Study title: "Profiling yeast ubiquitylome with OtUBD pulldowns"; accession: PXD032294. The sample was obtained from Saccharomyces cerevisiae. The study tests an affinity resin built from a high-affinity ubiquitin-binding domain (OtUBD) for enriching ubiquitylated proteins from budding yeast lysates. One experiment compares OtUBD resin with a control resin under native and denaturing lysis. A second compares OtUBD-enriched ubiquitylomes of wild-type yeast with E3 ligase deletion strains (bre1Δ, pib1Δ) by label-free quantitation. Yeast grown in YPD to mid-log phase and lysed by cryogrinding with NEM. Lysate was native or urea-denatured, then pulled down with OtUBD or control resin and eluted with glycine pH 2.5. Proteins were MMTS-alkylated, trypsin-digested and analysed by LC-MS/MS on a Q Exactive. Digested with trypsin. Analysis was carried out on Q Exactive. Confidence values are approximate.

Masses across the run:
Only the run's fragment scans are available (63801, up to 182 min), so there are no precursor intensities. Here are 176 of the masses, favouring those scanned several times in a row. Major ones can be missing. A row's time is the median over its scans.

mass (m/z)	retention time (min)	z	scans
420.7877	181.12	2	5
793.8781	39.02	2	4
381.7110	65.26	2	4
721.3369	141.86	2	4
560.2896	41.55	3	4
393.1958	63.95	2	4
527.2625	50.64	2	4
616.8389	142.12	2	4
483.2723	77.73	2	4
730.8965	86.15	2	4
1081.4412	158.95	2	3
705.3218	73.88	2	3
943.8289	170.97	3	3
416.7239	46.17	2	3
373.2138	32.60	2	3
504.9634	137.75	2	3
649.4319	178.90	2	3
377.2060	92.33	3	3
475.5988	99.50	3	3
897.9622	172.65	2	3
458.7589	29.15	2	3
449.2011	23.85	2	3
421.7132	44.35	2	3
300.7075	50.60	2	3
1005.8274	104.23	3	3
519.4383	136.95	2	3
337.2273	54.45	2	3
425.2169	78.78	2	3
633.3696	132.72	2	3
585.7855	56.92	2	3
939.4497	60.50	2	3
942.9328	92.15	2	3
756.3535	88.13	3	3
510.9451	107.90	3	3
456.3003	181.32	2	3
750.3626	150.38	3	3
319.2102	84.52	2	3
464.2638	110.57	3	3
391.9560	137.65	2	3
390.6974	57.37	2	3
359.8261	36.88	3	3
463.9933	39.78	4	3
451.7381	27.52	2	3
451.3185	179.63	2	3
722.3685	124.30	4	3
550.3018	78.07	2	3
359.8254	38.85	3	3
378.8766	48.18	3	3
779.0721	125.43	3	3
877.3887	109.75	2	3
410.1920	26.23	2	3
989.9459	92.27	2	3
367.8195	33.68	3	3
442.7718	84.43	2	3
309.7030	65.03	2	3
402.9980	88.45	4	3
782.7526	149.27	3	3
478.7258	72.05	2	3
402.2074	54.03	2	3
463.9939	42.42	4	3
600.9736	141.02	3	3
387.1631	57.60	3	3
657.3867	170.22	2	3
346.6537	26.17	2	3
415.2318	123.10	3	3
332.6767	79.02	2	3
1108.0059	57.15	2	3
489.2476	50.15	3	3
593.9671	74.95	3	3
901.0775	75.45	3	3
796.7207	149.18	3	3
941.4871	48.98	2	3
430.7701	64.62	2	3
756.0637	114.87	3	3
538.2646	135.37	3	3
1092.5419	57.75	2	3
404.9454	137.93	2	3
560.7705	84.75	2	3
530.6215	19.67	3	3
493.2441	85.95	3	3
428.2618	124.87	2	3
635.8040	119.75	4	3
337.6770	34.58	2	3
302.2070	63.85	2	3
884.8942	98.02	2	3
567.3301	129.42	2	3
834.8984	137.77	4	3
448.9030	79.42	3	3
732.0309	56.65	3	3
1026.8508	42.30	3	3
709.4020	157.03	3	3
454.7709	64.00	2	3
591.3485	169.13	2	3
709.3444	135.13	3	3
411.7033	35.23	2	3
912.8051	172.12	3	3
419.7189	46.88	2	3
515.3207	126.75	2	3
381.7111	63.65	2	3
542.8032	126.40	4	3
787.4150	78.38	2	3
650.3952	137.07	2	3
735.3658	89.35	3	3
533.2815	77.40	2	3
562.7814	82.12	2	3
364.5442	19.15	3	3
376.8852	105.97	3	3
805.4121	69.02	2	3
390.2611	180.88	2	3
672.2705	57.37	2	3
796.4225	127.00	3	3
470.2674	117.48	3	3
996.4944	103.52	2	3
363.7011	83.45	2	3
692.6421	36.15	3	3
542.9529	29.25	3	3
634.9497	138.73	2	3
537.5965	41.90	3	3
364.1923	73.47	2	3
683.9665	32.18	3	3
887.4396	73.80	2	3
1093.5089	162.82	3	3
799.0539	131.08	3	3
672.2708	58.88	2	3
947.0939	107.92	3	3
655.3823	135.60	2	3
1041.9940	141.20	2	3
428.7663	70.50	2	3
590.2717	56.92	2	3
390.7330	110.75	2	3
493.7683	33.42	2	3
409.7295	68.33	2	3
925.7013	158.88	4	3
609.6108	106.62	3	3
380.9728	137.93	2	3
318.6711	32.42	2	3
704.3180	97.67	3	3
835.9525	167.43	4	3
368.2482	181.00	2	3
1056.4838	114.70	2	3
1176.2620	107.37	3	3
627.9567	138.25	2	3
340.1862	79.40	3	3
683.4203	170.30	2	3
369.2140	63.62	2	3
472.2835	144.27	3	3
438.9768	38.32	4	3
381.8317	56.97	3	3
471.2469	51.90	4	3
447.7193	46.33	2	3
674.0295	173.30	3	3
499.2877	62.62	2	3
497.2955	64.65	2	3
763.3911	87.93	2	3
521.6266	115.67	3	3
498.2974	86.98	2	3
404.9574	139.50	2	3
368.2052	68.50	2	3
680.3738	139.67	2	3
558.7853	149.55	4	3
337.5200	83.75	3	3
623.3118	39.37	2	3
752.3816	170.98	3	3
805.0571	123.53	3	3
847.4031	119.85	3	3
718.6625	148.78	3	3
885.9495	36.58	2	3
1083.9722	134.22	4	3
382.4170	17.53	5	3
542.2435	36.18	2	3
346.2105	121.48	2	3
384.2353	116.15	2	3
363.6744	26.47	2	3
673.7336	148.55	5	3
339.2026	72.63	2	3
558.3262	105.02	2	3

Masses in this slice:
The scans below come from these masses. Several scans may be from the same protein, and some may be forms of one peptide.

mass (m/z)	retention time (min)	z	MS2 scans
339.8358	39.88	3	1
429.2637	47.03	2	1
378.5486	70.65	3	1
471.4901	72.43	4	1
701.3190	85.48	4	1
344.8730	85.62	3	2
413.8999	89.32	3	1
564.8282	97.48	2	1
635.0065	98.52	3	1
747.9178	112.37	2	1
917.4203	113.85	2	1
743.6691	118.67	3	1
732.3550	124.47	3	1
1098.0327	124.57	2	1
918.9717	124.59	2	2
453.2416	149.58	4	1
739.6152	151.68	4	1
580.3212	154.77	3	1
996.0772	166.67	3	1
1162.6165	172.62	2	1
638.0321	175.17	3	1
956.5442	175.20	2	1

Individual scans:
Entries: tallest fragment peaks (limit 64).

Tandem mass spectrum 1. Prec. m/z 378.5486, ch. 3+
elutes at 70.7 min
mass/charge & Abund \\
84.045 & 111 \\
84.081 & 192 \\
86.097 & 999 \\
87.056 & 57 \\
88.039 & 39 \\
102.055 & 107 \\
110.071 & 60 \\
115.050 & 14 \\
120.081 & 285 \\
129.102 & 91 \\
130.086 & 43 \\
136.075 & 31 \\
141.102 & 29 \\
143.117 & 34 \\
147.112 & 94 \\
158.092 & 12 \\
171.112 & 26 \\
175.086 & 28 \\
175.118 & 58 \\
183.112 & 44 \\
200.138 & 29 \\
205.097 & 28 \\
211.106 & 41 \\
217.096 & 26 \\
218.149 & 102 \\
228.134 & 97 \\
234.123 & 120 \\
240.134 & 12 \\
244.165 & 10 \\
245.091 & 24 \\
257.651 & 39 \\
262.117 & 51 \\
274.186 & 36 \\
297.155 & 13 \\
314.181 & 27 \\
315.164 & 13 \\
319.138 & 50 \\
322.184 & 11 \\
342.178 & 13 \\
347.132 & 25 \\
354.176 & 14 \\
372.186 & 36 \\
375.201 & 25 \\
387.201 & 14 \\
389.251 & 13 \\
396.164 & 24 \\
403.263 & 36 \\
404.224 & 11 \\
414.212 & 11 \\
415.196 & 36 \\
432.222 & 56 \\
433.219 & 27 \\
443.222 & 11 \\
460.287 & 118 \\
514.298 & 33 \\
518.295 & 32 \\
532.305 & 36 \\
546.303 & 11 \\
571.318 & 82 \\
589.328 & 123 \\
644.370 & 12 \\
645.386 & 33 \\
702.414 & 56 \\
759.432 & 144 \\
Annotation: {"y1": 147.11, "y2": 218.15, "y3": 460.29, "y4": 589.33, "y5": 702.41, "y6": 759.43, "b2": 228.13, "b3": 375.20, "b4": 432.22, "y1-H2O": 129.10, "y1-NH3": 130.09, "y4-H2O": 571.32, "b2-NH3": 211.11, "b4-H2O": 414.21, "b4-NH3": 415.20, "a2": 200.14, "int. GI-CO": 143.12, "int. GI": 171.11, "int. FG": 205.10, "int. NF-CO": 234.12, "int. NF": 262.12, "int. K[+114.0429]A": 314.18, "int. NFG": 319.14, "int. EK[+114.0429]-H2O": 354.18, "int. EK[+114.0429]": 372.19, "int. EK[+114.0429]A": 443.22, "imm. E-H2O": 84.05, "imm. K-NH3": 84.08, "imm. L/I": 86.10, "imm. N": 87.06, "imm. E": 102.06, "imm. F": 120.08}
Best hit: INFGIEK[+114.0429]AK
Reliability: 0.90
Protein: Pyruvate kinase 1 (CDC19, P00549)

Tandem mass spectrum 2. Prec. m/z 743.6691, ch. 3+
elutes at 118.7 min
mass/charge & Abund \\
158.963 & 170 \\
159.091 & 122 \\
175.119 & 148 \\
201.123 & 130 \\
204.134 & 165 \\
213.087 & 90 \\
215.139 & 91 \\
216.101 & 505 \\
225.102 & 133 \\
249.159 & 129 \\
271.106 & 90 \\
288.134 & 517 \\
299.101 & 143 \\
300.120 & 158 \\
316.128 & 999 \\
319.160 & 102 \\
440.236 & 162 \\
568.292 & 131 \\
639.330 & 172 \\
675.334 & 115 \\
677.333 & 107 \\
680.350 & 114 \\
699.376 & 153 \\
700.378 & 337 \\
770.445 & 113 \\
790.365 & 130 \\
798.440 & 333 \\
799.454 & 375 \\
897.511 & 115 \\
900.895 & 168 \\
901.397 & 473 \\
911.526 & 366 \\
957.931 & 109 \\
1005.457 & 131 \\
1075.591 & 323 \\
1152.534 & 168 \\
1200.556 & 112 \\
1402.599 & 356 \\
Annotation: {"y1": 175.12, "y3": 440.24, "y4": 568.29, "y5": 639.33, "y12": 1402.60, "y16++": 900.90, "b2": 316.13, "a2": 288.13, "int. PDS": 300.12, "imm. W": 159.09}
Best hit: WELPDSVSDDSMDLAQHQR
Reliability: 0.90
Protein: Protein phosphatase 2C homolog 1 (PTC1, P35182)

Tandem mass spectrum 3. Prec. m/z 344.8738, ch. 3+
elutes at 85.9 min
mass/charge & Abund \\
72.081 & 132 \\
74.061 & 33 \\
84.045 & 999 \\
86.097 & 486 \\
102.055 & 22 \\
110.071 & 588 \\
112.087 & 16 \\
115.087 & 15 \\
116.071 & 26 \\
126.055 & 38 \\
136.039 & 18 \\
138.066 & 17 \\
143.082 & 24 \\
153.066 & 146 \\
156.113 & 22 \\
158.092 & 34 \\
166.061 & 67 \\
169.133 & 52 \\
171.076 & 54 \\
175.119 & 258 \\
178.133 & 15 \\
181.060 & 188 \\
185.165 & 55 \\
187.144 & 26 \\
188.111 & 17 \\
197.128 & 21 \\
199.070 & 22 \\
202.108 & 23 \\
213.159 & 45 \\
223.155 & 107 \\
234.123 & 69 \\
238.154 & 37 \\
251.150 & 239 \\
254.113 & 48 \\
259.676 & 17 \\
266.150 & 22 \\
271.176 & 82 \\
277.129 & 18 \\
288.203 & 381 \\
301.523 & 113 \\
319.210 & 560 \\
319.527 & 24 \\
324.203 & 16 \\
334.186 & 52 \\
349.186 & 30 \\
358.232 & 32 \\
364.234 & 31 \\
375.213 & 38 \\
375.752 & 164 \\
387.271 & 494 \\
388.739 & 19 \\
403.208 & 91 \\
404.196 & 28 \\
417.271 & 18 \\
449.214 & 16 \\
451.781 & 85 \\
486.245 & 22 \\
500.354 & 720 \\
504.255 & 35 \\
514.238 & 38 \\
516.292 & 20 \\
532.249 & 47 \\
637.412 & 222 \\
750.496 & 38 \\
Annotation: nothing assigned
Best hit: unassigned

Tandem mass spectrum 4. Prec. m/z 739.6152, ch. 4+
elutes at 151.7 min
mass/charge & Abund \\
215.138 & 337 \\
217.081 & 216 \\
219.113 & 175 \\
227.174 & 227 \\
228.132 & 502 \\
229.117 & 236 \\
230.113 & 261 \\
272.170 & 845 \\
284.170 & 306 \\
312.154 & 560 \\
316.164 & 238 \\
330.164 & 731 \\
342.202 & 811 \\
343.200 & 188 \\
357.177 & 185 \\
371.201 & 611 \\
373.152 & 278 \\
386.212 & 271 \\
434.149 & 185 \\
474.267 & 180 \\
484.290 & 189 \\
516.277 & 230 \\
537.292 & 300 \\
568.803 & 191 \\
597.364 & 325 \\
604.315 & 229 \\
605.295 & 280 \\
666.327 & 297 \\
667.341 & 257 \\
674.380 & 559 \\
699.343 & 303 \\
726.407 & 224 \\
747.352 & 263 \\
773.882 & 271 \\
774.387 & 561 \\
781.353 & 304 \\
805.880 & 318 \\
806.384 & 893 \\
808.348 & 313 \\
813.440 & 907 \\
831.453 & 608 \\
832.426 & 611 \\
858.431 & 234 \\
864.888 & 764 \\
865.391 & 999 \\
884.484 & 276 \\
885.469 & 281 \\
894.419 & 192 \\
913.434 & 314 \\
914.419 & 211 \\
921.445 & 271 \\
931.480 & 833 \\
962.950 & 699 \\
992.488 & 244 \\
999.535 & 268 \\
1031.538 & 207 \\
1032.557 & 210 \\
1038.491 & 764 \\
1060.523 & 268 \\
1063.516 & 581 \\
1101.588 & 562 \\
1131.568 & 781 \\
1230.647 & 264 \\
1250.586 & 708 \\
Annotation: {"y2": 284.17, "y3": 371.20, "y4": 484.29, "y5": 597.36, "y6": 726.41, "y7": 813.44, "y8": 884.48, "y9": 1031.54, "y9++": 516.28, "b15++": 808.35, "b16++": 864.89, "b18++": 962.95, "int. SEI-H2O": 312.15, "int. SEI": 330.16, "int. QD[-18.0106]F": 373.15, "b16++ iso1": 865.39}
Best hit: GQD[-18.0106]FHIAGESYAGHYIPVFASEILSHK
Reliability: 0.20
Alternatives: GQDFHIAGE[-18.0106]SYAGHYIPVFASEILSHK, probability 0.10
The site of the modification is ambiguous.
Protein: Carboxypeptidase Y (PRC1, P00729), if the peptide is right

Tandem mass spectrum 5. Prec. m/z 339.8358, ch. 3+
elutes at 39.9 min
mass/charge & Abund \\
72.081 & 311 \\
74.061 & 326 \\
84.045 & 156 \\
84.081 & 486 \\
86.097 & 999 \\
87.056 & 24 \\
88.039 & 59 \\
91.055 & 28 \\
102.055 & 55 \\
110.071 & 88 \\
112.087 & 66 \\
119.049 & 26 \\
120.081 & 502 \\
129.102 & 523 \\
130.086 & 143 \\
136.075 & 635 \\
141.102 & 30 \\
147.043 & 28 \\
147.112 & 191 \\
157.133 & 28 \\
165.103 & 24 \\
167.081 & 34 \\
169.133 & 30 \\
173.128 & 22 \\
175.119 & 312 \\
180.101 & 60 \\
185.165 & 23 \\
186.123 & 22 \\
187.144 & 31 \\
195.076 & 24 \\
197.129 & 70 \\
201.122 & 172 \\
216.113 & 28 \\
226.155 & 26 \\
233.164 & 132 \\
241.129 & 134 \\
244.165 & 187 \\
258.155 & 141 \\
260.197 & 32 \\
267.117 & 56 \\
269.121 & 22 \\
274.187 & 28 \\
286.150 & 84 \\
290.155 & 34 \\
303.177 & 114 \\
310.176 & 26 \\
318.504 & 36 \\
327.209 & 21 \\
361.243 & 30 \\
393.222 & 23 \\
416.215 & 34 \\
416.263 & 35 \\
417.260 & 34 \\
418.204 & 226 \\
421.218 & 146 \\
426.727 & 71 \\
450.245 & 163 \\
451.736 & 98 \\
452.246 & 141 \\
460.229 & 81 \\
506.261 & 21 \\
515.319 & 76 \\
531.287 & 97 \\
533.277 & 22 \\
Annotation: {"y1": 175.12, "y2": 303.18, "y3": 450.25, "b2": 258.16, "b3": 421.22, "y2-NH3": 286.15, "b2-NH3": 241.13, "a1": 74.06, "a3": 393.22, "prec-CH4SO+++": 318.50, "imm. Q-NH3": 84.05, "imm. R-NH3": 112.09, "imm. F": 120.08, "imm. Y": 136.08}
Best hit: TRYM[+15.9949]FQR
Reliability: 0.98
Protein: Large ribosomal subunit protein eL21A (RPL21A, Q02753) (or a close relative)

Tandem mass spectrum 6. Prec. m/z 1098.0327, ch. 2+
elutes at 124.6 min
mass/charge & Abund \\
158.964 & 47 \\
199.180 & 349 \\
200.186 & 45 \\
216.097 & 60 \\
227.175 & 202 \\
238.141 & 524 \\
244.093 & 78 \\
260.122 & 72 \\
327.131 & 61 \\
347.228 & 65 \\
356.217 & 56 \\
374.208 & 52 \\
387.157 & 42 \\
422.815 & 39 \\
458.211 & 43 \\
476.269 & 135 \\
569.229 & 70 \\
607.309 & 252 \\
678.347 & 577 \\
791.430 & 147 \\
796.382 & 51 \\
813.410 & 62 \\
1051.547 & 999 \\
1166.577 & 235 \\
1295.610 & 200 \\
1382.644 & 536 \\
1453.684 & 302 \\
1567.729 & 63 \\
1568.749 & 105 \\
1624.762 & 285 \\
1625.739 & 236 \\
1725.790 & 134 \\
Annotation: {"y3": 347.23, "y4": 476.27, "y5": 607.31, "y6": 678.35, "y7": 791.43, "y9": 1051.55, "y10": 1166.58, "y11": 1295.61, "y12": 1382.64, "y13": 1453.68, "y14": 1567.73, "y15": 1624.76, "y16": 1725.79, "b2": 227.18, "b3": 356.22, "b8": 813.41, "b8-NH3": 796.38, "a2": 199.18, "int. NT": 216.10, "int. EN": 244.09, "int. PYI": 374.21, "a2 iso1": 200.19}
Best hit: LIENTGNASEDPYIAMESLK
Reliability: 0.99
Protein: Ubiquitin fusion degradation protein 4 (UFD4, P33202)

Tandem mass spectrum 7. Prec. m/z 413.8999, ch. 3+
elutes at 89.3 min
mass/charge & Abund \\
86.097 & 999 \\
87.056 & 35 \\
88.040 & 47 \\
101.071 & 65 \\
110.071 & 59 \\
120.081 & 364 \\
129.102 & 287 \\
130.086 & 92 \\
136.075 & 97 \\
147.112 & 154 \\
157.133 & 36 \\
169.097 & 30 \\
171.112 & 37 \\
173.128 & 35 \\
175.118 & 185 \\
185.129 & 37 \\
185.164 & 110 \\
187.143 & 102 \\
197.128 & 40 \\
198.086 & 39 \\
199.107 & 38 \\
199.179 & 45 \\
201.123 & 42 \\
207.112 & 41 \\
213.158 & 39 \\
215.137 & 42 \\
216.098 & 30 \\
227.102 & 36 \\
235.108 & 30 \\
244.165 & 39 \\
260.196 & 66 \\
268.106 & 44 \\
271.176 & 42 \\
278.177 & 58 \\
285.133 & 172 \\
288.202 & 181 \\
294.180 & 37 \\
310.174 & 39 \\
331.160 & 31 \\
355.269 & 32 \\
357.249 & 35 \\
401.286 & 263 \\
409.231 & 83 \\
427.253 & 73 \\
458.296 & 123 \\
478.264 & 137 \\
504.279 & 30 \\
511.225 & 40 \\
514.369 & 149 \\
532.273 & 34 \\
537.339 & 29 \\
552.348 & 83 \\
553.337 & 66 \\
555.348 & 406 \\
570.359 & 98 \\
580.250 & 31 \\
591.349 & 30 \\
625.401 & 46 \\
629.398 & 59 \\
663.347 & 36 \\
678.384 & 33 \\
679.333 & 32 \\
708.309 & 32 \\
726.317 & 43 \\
Annotation: {"y1": 175.12, "y2": 288.20, "y3": 401.29, "y4": 514.37, "b2": 285.13, "b4": 511.23, "b6": 726.32, "y2-NH3": 271.18, "y5-NH3": 625.40, "b5-H2O": 580.25, "b6-H2O": 708.31, "int. SQ-H2O": 198.09, "int. PE-CO": 199.11, "int. SQ": 216.10, "int. PE": 227.10, "imm. L/I": 86.10, "imm. Q": 101.07, "imm. H": 110.07, "imm. F": 120.08}
Best hit: FHPESQLLLR
Reliability: 0.99
Protein: Ornithine decarboxylase (SPE1, P08432)

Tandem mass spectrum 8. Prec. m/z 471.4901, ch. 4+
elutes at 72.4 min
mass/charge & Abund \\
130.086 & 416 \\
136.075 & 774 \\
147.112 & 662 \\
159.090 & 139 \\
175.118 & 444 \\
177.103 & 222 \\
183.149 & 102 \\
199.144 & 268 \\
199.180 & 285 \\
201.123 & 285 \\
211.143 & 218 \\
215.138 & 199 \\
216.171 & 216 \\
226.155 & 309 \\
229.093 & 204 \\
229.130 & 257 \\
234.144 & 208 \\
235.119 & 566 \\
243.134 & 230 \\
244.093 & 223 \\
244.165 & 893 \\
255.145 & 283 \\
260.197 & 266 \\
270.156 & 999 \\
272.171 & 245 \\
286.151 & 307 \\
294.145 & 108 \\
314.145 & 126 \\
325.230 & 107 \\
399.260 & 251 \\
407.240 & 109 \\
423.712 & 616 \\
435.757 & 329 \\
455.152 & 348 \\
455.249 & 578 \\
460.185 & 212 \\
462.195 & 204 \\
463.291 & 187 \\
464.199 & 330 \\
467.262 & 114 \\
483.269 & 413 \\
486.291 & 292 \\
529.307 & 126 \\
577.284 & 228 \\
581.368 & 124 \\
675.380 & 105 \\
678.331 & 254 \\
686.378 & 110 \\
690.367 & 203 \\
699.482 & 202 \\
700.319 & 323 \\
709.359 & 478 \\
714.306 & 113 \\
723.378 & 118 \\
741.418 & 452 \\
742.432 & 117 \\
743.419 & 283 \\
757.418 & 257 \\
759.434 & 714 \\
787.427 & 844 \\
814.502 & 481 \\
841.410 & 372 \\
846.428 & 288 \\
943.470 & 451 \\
Annotation: {"y1": 147.11, "y2": 244.17, "y6": 709.36, "y7": 846.43, "y7++": 423.71, "y8": 943.47, "b2": 229.09, "b6": 714.31, "y1-NH3": 130.09, "y2-H2O": 226.16, "b4-NH3": 455.15, "int. PHEQAH": 700.32}
Best hit: NNQDLELLPHEQAHPK
Reliability: 0.90
Protein: Ornithine decarboxylase (SPE1, P08432)

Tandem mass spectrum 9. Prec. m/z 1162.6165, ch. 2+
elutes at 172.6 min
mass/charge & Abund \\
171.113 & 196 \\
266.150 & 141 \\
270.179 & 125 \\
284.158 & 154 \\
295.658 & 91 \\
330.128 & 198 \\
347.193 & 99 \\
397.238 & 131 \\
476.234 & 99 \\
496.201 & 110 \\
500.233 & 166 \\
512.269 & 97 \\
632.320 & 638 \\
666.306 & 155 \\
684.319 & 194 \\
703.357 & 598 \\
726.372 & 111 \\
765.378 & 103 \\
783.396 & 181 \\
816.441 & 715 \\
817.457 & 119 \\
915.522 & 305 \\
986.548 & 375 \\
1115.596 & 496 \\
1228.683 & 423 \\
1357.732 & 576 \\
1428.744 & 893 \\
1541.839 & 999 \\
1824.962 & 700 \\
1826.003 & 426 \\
Annotation: {"y3": 347.19, "y4": 476.23, "y12": 1228.68, "y13": 1357.73, "y14": 1428.74, "y15": 1541.84, "y18": 1824.96, "b2": 171.11, "b3": 270.18, "b5": 500.23, "b7": 684.32, "b8": 783.40, "b7-H2O": 666.31, "b8-H2O": 765.38, "int. PSV-H2O": 266.15, "int. PSV": 284.16, "int. VDD": 330.13}
Best hit: VAVDDPSVLAEVEAVLAGIEAEK
Reliability: 0.90
Protein: a variant or close relative of High-affinity hexose transporter HXT7 (HXT7, P39004)

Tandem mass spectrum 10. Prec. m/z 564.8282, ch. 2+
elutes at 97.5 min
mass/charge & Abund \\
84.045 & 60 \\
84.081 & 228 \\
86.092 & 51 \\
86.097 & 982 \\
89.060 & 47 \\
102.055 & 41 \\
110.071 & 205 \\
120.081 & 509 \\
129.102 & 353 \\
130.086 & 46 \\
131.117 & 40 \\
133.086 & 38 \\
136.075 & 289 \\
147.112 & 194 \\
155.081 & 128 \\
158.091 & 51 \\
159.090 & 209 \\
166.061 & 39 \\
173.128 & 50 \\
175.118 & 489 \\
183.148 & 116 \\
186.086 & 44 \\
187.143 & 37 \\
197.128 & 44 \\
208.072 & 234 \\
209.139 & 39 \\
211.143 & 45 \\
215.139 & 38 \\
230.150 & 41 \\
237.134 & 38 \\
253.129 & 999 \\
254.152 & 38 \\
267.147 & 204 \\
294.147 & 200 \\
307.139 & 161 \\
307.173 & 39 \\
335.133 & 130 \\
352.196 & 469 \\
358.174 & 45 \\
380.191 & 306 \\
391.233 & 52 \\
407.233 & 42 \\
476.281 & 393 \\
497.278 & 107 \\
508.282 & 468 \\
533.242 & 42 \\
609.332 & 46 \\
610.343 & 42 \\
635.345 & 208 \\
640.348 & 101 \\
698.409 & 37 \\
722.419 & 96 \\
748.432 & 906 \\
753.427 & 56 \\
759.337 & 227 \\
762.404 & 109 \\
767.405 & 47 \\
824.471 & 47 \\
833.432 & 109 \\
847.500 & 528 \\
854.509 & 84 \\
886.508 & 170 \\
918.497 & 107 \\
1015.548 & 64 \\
Annotation: {"y1": 147.11, "y2": 294.15, "y3": 407.23, "y6": 762.40, "y8": 918.50, "y9": 1015.55, "y9++": 508.28, "b2": 211.14, "b6": 609.33, "b7": 722.42, "y1-H2O": 129.10, "y1-NH3": 130.09, "y2-CH4SO": 230.15, "y8-CH4SO": 854.51, "y9-CH4SO++": 476.28, "a2": 183.15, "imm. Q-NH3": 84.05, "imm. K-NH3": 84.08, "imm. L/I": 86.10}
Best hit: IPGVNQLIM[+15.9949]K
Reliability: 0.99
Protein: Golgi SNAP receptor complex member 1 (GOS1, P38736)

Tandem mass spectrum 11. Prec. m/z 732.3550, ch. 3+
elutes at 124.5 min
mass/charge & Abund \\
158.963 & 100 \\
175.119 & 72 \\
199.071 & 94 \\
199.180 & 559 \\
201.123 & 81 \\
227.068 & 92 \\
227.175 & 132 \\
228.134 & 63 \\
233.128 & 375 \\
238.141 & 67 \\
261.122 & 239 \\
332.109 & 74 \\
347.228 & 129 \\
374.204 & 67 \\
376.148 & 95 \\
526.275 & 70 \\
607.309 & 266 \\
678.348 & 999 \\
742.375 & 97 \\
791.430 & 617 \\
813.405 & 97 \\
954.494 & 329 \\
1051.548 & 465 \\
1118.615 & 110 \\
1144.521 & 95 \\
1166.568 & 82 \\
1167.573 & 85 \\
Same neutral mass as scan 6, in a different charge state and at about the same time. Shared peaks include scan 6's b2, b8, y3, y5, y6, y7, y9 and y10.
Annotation: {"y3": 347.23, "y5": 607.31, "y6": 678.35, "y7": 791.43, "y8": 954.49, "y9": 1051.55, "y9++": 526.28, "y10": 1166.57, "b2": 227.18, "b7": 742.38, "b8": 813.41, "b11": 1144.52, "a2": 199.18, "int. SL": 201.12, "int. PY-CO": 233.13, "int. PY": 261.12, "int. SED": 332.11, "int. PYI": 374.20, "int. DPY": 376.15, "y10 iso1": 1167.57}
Best hit: LIENTGNASEDPYIAMESLK
Reliability: 0.99
Protein: Ubiquitin fusion degradation protein 4 (UFD4, P33202)

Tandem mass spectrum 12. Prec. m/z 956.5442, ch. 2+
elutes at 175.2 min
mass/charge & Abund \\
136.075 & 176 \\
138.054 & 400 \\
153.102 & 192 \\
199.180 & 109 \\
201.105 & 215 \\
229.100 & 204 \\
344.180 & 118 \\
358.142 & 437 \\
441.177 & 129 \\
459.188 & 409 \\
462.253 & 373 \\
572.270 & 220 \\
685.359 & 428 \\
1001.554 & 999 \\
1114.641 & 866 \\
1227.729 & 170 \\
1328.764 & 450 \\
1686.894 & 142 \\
Annotation: {"y4": 462.25, "y10": 1001.55, "y11": 1114.64, "y12": 1227.73, "y13": 1328.76, "b6": 685.36, "a2": 199.18, "int. PM-CO": 201.11, "int. PM": 229.10, "int. ETL": 344.18, "int. PME": 358.14, "int. PMET": 459.19, "int. PMETL": 572.27}
Best hit: IIPMETLIGNIAAILSDK
Reliability: 0.90
Protein: Ubiquitin fusion degradation protein 4 (UFD4, P33202)

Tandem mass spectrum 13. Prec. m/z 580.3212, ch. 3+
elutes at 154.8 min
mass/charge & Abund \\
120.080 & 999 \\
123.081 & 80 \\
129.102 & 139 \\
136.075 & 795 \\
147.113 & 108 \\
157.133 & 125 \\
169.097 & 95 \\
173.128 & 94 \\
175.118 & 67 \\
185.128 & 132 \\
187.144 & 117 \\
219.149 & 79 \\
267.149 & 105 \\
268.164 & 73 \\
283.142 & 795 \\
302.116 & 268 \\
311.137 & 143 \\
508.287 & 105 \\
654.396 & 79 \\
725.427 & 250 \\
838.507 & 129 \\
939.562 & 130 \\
Annotation: {"y1": 147.11, "y6": 654.40, "y7": 725.43, "y8": 838.51, "y9": 939.56, "b2": 311.14, "y1-H2O": 129.10, "a2": 283.14, "int. LA-CO": 157.13, "int. LA": 185.13, "imm. F": 120.08, "imm. Y": 136.08}
Best hit: YFVATAFTLASHVIAK
Reliability: 0.90
Protein: Ornithine decarboxylase (SPE1, P08432)

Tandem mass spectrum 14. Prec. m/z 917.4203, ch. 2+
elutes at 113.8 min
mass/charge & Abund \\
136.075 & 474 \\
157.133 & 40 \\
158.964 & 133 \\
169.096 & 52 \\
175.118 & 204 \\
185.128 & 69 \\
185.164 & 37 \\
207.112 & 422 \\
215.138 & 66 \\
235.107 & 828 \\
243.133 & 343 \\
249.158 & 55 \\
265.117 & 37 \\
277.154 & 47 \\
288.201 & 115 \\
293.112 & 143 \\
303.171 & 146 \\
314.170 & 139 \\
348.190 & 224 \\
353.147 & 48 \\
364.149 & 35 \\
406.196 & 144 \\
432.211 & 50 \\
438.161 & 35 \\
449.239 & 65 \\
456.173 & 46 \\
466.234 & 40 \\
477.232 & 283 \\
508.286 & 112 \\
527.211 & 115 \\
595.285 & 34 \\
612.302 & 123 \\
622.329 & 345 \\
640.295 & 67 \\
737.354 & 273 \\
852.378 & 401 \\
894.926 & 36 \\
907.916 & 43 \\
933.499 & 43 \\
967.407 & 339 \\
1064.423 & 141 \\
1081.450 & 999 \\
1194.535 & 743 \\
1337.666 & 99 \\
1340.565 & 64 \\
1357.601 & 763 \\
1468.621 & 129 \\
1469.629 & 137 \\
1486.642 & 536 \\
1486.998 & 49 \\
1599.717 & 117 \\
Annotation: {"y1": 175.12, "y2": 288.20, "y4": 508.29, "y5": 622.33, "y6": 737.35, "y7": 852.38, "y8": 967.41, "y9": 1081.45, "y10": 1194.54, "y11": 1357.60, "y12": 1486.64, "y13": 1599.72, "b2": 235.11, "b3": 348.19, "b4": 477.23, "b5": 640.30, "y9-NH3": 1064.42, "y11-NH3": 1340.57, "y12-H2O": 1468.62, "a2": 207.11, "a4": 449.24, "a5": 612.30, "int. AI-CO": 157.13, "int. AI": 185.13, "int. IE-CO": 215.14, "int. IE": 243.13, "int. YL-CO": 249.16, "int. EY-CO": 265.12, "int. YL": 277.15, "int. EY": 293.11, "int. AIE": 314.17, "int. IEY": 406.20, "imm. Y": 136.08, "y12-H2O iso1": 1469.63}
Best hit: YAIEYLNDDDNGYIR
Reliability: 0.99
Protein: Beta-glucan synthesis-associated protein KRE6 (KRE6, P32486) (or a close relative)

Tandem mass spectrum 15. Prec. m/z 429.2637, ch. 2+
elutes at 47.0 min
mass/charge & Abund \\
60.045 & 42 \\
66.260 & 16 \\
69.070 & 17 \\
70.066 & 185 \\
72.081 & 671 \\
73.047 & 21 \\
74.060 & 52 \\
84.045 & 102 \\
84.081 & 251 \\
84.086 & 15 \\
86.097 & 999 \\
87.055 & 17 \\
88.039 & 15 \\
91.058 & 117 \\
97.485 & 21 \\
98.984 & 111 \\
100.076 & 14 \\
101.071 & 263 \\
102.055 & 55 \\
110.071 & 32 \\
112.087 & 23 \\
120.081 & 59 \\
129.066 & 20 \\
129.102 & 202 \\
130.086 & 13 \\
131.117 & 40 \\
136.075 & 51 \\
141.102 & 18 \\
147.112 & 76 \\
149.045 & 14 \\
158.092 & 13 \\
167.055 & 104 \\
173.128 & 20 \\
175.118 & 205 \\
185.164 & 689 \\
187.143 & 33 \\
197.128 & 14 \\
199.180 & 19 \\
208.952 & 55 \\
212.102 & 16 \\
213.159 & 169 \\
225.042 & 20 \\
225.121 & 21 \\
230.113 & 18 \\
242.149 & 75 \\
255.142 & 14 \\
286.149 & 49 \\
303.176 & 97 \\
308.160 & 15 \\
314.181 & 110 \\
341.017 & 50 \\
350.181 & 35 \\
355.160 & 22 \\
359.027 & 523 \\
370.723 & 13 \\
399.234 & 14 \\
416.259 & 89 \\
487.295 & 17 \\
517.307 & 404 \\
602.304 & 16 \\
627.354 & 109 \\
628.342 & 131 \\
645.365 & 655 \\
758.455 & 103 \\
Annotation: {"y1": 175.12, "y2": 303.18, "y3": 416.26, "y4": 517.31, "y5": 645.37, "y6": 758.46, "b2": 213.16, "y1-NH3": 158.09, "y2-NH3": 286.15, "y3-NH3": 399.23, "y5-H2O": 627.35, "y5-NH3": 628.34, "y5-H2O++": 314.18, "y6-H2O++": 370.72, "a2": 185.16, "int. QT-H2O": 212.10, "int. QT": 230.11, "int. LQ": 242.15, "imm. V": 72.08, "imm. T": 74.06, "imm. Q-NH3": 84.05, "imm. L/I": 86.10, "imm. Q": 101.07, "imm. R-NH3": 112.09}
Best hit: VLQTLQR
Reliability: 0.99
Protein: Golgi SNAP receptor complex member 1 (GOS1, P38736)

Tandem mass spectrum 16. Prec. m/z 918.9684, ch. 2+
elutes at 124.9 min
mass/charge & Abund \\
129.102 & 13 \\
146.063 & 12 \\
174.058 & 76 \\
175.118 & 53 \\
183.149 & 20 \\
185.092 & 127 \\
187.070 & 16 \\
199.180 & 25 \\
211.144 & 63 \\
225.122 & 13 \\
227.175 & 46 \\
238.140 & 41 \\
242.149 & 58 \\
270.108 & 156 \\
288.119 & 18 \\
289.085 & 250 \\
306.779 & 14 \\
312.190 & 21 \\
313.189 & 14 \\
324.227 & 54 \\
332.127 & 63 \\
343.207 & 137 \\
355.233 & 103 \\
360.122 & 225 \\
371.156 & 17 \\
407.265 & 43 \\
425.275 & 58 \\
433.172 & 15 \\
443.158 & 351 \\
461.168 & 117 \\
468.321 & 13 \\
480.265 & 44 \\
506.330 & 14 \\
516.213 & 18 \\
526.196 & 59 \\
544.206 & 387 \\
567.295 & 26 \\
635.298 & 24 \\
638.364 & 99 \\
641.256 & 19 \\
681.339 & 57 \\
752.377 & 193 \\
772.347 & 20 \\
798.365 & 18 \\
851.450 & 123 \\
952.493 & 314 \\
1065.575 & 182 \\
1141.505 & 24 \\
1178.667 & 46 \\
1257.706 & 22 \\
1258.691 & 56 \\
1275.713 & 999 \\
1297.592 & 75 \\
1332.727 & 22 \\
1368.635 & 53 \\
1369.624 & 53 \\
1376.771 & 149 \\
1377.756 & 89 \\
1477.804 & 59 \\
Annotation: {"y1": 175.12, "y3": 343.21, "y4": 480.27, "y5": 567.30, "y6": 681.34, "y7": 752.38, "y8": 851.45, "y9": 952.49, "y10": 1065.58, "y11": 1178.67, "y12": 1275.71, "y12++": 638.36, "y13": 1376.77, "y14": 1477.80, "b1": 174.06, "b2": 289.09, "b3": 360.12, "b4": 461.17, "b7": 772.35, "y12-H2O": 1257.71, "y12-NH3": 1258.69, "b4-H2O": 443.16, "b5-H2O": 544.21, "b6-H2O": 641.26, "a1": 146.06, "a3": 332.13, "a4": 433.17, "int. PL-CO": 183.15, "int. DA": 187.07, "int. LL-CO": 199.18, "int. PL": 211.14, "int. LL": 227.18, "int. DAT-H2O": 270.11, "int. DAT": 288.12, "int. TPL": 312.19, "int. PLL": 324.23, "int. TPLL": 425.28}
Best hit: [+42.0106]-MDATTPLLTVANSHPAR
Reliability: 0.99
Protein: Vacuolar calcium ion transporter (VCX1, Q99385)

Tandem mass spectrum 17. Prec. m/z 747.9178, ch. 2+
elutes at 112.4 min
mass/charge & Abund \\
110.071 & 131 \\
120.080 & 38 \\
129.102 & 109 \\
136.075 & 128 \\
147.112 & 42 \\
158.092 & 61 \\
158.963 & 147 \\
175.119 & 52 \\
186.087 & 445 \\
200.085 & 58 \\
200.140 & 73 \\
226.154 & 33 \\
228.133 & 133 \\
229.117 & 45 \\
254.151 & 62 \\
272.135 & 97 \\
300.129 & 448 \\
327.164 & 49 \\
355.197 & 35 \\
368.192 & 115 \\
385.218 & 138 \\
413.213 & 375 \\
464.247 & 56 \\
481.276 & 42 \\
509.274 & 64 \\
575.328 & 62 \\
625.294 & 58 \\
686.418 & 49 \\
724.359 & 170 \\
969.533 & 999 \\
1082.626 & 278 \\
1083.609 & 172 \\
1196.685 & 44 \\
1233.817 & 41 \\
Annotation: {"y1": 147.11, "y6": 686.42, "y9": 969.53, "y10": 1082.63, "b2": 186.09, "b3": 300.13, "b4": 413.21, "y1-H2O": 129.10, "b5-NH3": 509.27, "a2": 158.09, "a3": 272.14, "a4": 385.22, "int. NI-CO": 200.14, "int. NI": 228.13, "int. PADVQN": 625.29}
Best hit: NANILPADVQNVVK
Reliability: 0.90
Protein: Genetic interactor of prohibitin 7, mitochondrial (GEP7, P53171)

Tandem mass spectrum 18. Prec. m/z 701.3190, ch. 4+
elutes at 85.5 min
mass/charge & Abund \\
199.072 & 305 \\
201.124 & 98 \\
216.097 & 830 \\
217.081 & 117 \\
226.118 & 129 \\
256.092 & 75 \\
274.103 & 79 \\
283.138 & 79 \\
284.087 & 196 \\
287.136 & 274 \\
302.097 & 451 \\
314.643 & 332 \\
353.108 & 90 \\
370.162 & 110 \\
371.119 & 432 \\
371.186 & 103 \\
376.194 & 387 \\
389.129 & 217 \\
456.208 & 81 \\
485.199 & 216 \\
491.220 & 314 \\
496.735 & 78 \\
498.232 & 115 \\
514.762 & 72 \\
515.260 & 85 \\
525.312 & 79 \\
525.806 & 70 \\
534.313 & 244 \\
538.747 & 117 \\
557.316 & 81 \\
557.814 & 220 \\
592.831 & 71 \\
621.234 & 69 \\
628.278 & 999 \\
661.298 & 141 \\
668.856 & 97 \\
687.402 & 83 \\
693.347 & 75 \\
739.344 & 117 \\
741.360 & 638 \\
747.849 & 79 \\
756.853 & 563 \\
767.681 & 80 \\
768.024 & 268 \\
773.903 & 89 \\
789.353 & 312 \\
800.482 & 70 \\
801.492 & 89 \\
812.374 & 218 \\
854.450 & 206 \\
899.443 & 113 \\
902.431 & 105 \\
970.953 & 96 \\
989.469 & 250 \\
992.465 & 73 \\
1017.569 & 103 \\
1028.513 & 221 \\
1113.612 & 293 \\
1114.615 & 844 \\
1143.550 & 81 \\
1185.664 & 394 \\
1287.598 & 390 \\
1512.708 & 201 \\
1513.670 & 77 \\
Annotation: {"y3": 376.19, "y4": 491.22, "y5": 628.28, "y5++": 314.64, "y6": 741.36, "y6++": 371.19, "y7": 854.45, "y9": 1028.51, "y9++": 514.76, "y10": 1143.55, "y12": 1287.60, "y14": 1512.71, "y14++": 756.85, "y16++": 902.43, "y17++": 970.95, "y21+++": 767.68, "b3": 302.10, "b4": 389.13, "y14-H2O++": 747.85, "y15-NH3++": 812.37, "b3-H2O": 284.09, "b4-H2O": 371.12, "a3": 274.10, "int. ES-H2O": 199.07, "int. SL": 201.12, "int. ES": 217.08, "int. QP": 226.12, "int. PQG": 283.14, "int. PQGSD": 485.20, "y9++ iso1": 515.26}
Best hit: DGESLSSSVHYQPQGSDSSLLHDNSR
Reliability: 0.99
Protein: Beta-glucan synthesis-associated protein KRE6 (KRE6, P32486)

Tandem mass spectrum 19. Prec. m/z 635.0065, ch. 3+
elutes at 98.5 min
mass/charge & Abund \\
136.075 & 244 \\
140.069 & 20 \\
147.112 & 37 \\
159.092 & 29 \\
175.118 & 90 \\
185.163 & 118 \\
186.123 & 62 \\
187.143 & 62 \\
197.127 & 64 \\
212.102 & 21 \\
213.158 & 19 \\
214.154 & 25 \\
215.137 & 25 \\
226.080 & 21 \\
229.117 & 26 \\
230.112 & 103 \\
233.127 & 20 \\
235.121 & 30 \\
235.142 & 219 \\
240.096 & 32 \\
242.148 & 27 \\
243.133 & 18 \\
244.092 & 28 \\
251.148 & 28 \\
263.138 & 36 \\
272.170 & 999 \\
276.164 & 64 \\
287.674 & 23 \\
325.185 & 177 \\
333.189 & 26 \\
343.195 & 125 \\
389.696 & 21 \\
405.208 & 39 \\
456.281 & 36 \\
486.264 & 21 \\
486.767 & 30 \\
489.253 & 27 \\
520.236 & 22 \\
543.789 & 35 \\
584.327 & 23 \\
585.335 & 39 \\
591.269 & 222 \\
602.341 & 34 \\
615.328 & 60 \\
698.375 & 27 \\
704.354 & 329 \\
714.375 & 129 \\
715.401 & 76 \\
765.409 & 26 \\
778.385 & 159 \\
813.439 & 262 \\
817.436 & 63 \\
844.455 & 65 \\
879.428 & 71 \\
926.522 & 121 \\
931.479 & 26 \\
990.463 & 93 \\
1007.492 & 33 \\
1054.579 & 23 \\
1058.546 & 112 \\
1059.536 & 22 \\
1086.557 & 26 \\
Annotation: {"y1": 175.12, "y2": 276.16, "y3": 405.21, "y4": 520.24, "y5": 591.27, "y6": 704.35, "y7": 817.44, "y8": 931.48, "y9": 1059.54, "b2": 251.15, "b4": 489.25, "b5": 602.34, "b7": 844.46, "b8++": 486.77, "b9": 1086.56, "b9++": 543.79, "b5-H2O": 584.33}
Best hit: HLHTIIEQNILADETR
Reliability: 0.99
Protein: Protein phosphatase 2C homolog 1 (PTC1, P35182)

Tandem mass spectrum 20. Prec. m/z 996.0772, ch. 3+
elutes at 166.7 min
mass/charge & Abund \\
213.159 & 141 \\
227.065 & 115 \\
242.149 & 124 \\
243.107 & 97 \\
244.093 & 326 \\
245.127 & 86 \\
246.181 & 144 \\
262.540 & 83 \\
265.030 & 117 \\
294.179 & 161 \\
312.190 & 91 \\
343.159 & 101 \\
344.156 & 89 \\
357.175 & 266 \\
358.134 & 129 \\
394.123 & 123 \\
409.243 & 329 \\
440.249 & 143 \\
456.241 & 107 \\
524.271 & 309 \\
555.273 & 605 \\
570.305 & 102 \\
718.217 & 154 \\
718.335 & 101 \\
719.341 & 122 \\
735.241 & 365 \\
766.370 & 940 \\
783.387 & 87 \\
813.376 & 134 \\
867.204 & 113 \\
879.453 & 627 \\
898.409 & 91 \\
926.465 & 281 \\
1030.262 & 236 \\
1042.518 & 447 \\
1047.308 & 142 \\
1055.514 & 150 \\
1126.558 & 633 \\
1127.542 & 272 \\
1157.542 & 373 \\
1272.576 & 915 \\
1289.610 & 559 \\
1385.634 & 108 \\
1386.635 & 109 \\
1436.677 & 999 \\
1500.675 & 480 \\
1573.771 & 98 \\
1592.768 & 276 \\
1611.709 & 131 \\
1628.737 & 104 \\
Annotation: {"y2": 246.18, "y3": 409.24, "y4": 524.27, "y6": 766.37, "y7": 879.45, "y8": 1042.52, "y9": 1157.54, "y10": 1272.58, "y12": 1500.68, "y13": 1628.74, "b2": 265.03, "b7": 735.24, "b9": 1047.31, "y13-NH3": 1611.71, "b7-NH3": 718.22, "b8-NH3": 867.20, "b9-NH3": 1030.26, "int. LQ": 242.15, "int. NQ": 243.11, "int. QD": 244.09, "int. PTL-H2O": 294.18, "int. PTL": 312.19, "int. LQD": 357.18, "int. NQD": 358.13, "int. DDY": 394.12, "int. PTLQ": 440.25, "int. PTLQD": 555.27}
Best hit: DC[+45.9877]EGGNLC[+45.9877]YPTLQDIDDYLNQDYVK
Reliability: 0.99
Protein: Carboxypeptidase Y (PRC1, P00729)

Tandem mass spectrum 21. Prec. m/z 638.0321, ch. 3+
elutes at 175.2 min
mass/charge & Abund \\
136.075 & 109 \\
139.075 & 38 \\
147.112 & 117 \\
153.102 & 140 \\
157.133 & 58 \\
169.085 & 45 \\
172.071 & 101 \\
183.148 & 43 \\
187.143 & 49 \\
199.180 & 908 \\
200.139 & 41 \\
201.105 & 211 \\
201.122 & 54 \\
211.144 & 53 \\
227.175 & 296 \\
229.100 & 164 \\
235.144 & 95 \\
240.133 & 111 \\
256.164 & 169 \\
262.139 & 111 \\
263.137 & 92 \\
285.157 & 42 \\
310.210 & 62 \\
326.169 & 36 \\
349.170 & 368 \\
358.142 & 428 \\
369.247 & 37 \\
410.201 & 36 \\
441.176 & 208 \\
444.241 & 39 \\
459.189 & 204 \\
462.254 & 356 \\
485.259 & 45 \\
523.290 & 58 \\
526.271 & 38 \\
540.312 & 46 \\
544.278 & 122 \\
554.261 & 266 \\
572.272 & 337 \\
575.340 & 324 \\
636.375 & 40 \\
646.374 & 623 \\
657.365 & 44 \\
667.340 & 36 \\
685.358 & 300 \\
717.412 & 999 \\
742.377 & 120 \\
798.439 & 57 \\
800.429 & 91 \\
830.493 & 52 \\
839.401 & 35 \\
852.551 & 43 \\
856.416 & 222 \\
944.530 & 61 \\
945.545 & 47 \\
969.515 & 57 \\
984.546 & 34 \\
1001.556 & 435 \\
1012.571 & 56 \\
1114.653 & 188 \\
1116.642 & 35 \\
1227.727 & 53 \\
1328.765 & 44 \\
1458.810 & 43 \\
Same neutral mass as scan 12, in a different charge state and at about the same time. Shared peaks include scan 12's b6, y4, y10, y11, y12 and y13.
Annotation: {"y1": 147.11, "y2": 262.14, "y3": 349.17, "y4": 462.25, "y5": 575.34, "y6": 646.37, "y7": 717.41, "y8": 830.49, "y9": 944.53, "y10": 1001.56, "y11": 1114.65, "y12": 1227.73, "y13": 1328.77, "b2": 227.18, "b6": 685.36, "b7": 798.44, "y4-H2O": 444.24, "b6-H2O": 667.34, "a2": 199.18, "a6": 657.37, "int. GN": 172.07, "int. IP-CO": 183.15, "int. PM-CO": 201.11, "int. LS": 201.12, "int. IP": 211.14, "int. PM": 229.10, "int. IAA": 256.16, "int. IGN": 285.16, "int. PME": 358.14, "int. IAAI": 369.25, "int. PMET": 459.19, "int. PMETL": 572.27}
Best hit: IIPMETLIGNIAAILSDK
Reliability: 0.99
Protein: Ubiquitin fusion degradation protein 4 (UFD4, P33202)

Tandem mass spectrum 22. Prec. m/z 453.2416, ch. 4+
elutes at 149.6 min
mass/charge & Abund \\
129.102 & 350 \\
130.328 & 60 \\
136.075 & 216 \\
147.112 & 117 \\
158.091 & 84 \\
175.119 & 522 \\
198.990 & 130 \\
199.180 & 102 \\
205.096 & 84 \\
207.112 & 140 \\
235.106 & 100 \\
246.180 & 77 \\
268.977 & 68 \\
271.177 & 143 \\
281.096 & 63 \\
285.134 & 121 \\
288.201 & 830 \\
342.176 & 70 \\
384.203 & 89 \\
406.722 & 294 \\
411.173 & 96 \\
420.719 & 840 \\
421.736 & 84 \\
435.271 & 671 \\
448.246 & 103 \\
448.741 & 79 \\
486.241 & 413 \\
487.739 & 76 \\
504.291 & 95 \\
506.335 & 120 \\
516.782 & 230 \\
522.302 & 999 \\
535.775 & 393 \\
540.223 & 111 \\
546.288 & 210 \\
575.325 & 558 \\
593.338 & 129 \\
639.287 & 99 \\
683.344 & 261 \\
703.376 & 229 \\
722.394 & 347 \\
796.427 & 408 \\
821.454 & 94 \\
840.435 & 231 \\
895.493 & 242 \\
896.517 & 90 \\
Annotation: {"y1": 175.12, "y2": 288.20, "y3": 435.27, "y4": 522.30, "y5": 593.34, "b2": 205.10, "b7": 703.38, "b8": 840.44, "b8++": 420.72, "b9++": 486.24, "b10++": 535.78, "y1-NH3": 158.09, "y2-NH3": 271.18, "y4-H2O": 504.29, "y5-H2O": 575.33, "y6-H2O": 722.39, "prec-H2O++++": 448.74, "int. SF-CO": 207.11, "int. SF": 235.11}
Best hit: FGVKN[+0.9840]GVHMVFASFIR
Reliability: 0.90
Protein: Pyruvate kinase 1 (CDC19, P00549)

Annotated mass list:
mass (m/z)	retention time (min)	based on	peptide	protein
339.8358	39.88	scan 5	TRYM[+15.9949]FQR	RPL21A (or a close relative)
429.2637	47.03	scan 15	VLQTLQR	GOS1
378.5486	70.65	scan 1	INFGIEK[+114.0429]AK	CDC19
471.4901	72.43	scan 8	NNQDLELLPHEQAHPK	SPE1
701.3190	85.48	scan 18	DGESLSSSVHYQPQGSDSSLLHDNSR	KRE6
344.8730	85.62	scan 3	unlabelled	-
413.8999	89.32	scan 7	FHPESQLLLR	SPE1
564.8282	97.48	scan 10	IPGVNQLIM[+15.9949]K	GOS1
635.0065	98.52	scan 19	HLHTIIEQNILADETR	PTC1
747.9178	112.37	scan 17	NANILPADVQNVVK	GEP7
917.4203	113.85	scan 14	YAIEYLNDDDNGYIR	KRE6 (or a close relative)
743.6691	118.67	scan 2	WELPDSVSDDSMDLAQHQR	PTC1
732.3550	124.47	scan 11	LIENTGNASEDPYIAMESLK	UFD4
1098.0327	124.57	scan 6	LIENTGNASEDPYIAMESLK	UFD4
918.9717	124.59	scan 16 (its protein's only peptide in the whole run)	[+42.0106]-MDATTPLLTVANSHPAR	VCX1 (rests on one peptide)
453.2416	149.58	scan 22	FGVKN[+0.9840]GVHMVFASFIR	CDC19
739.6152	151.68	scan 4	GQD[-18.0106]FHIAGESYAGHYIPVFASEILSHK (only a guess)	PRC1, if the peptide is right
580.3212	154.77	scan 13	YFVATAFTLASHVIAK	SPE1
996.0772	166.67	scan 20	DC[+45.9877]EGGNLC[+45.9877]YPTLQDIDDYLNQDYVK	PRC1
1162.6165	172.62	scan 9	VAVDDPSVLAEVEAVLAGIEAEK	a variant or close relative of HXT7
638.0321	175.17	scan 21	IIPMETLIGNIAAILSDK	UFD4
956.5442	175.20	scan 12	IIPMETLIGNIAAILSDK	UFD4

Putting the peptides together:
- Scans 1 and 22: 2 peptides of Pyruvate kinase 1 (CDC19, P00549). These scans cover residues 201-216 and 460-468 of its 500 residues.
- Scans 2 and 19: 2 peptides of Protein phosphatase 2C homolog 1 (PTC1, P35182). These scans cover residues 72-87 and 123-141 of its 281 residues.
- Scans 6, 11, 12 and 21: 2 peptides of Ubiquitin fusion degradation protein 4 (UFD4, P33202). These scans cover residues 175-194 and 211-228 of its 1483 residues.
- Scans 7, 8 and 13: 3 peptides of Ornithine decarboxylase (SPE1, P08432). These scans cover residues 47-62, 192-201 and 322-337 of its 466 residues.
- Scans 10 and 15: 2 peptides of Golgi SNAP receptor complex member 1 (GOS1, P38736). These scans cover residues 180-196 of its 223 residues.
- Scans 14 and 18: 2 peptides of Beta-glucan synthesis-associated protein KRE6 (KRE6, P32486). These scans cover residues 66-91 and 579-593 of its 720 residues. 1 of the peptides could also come from a close relative.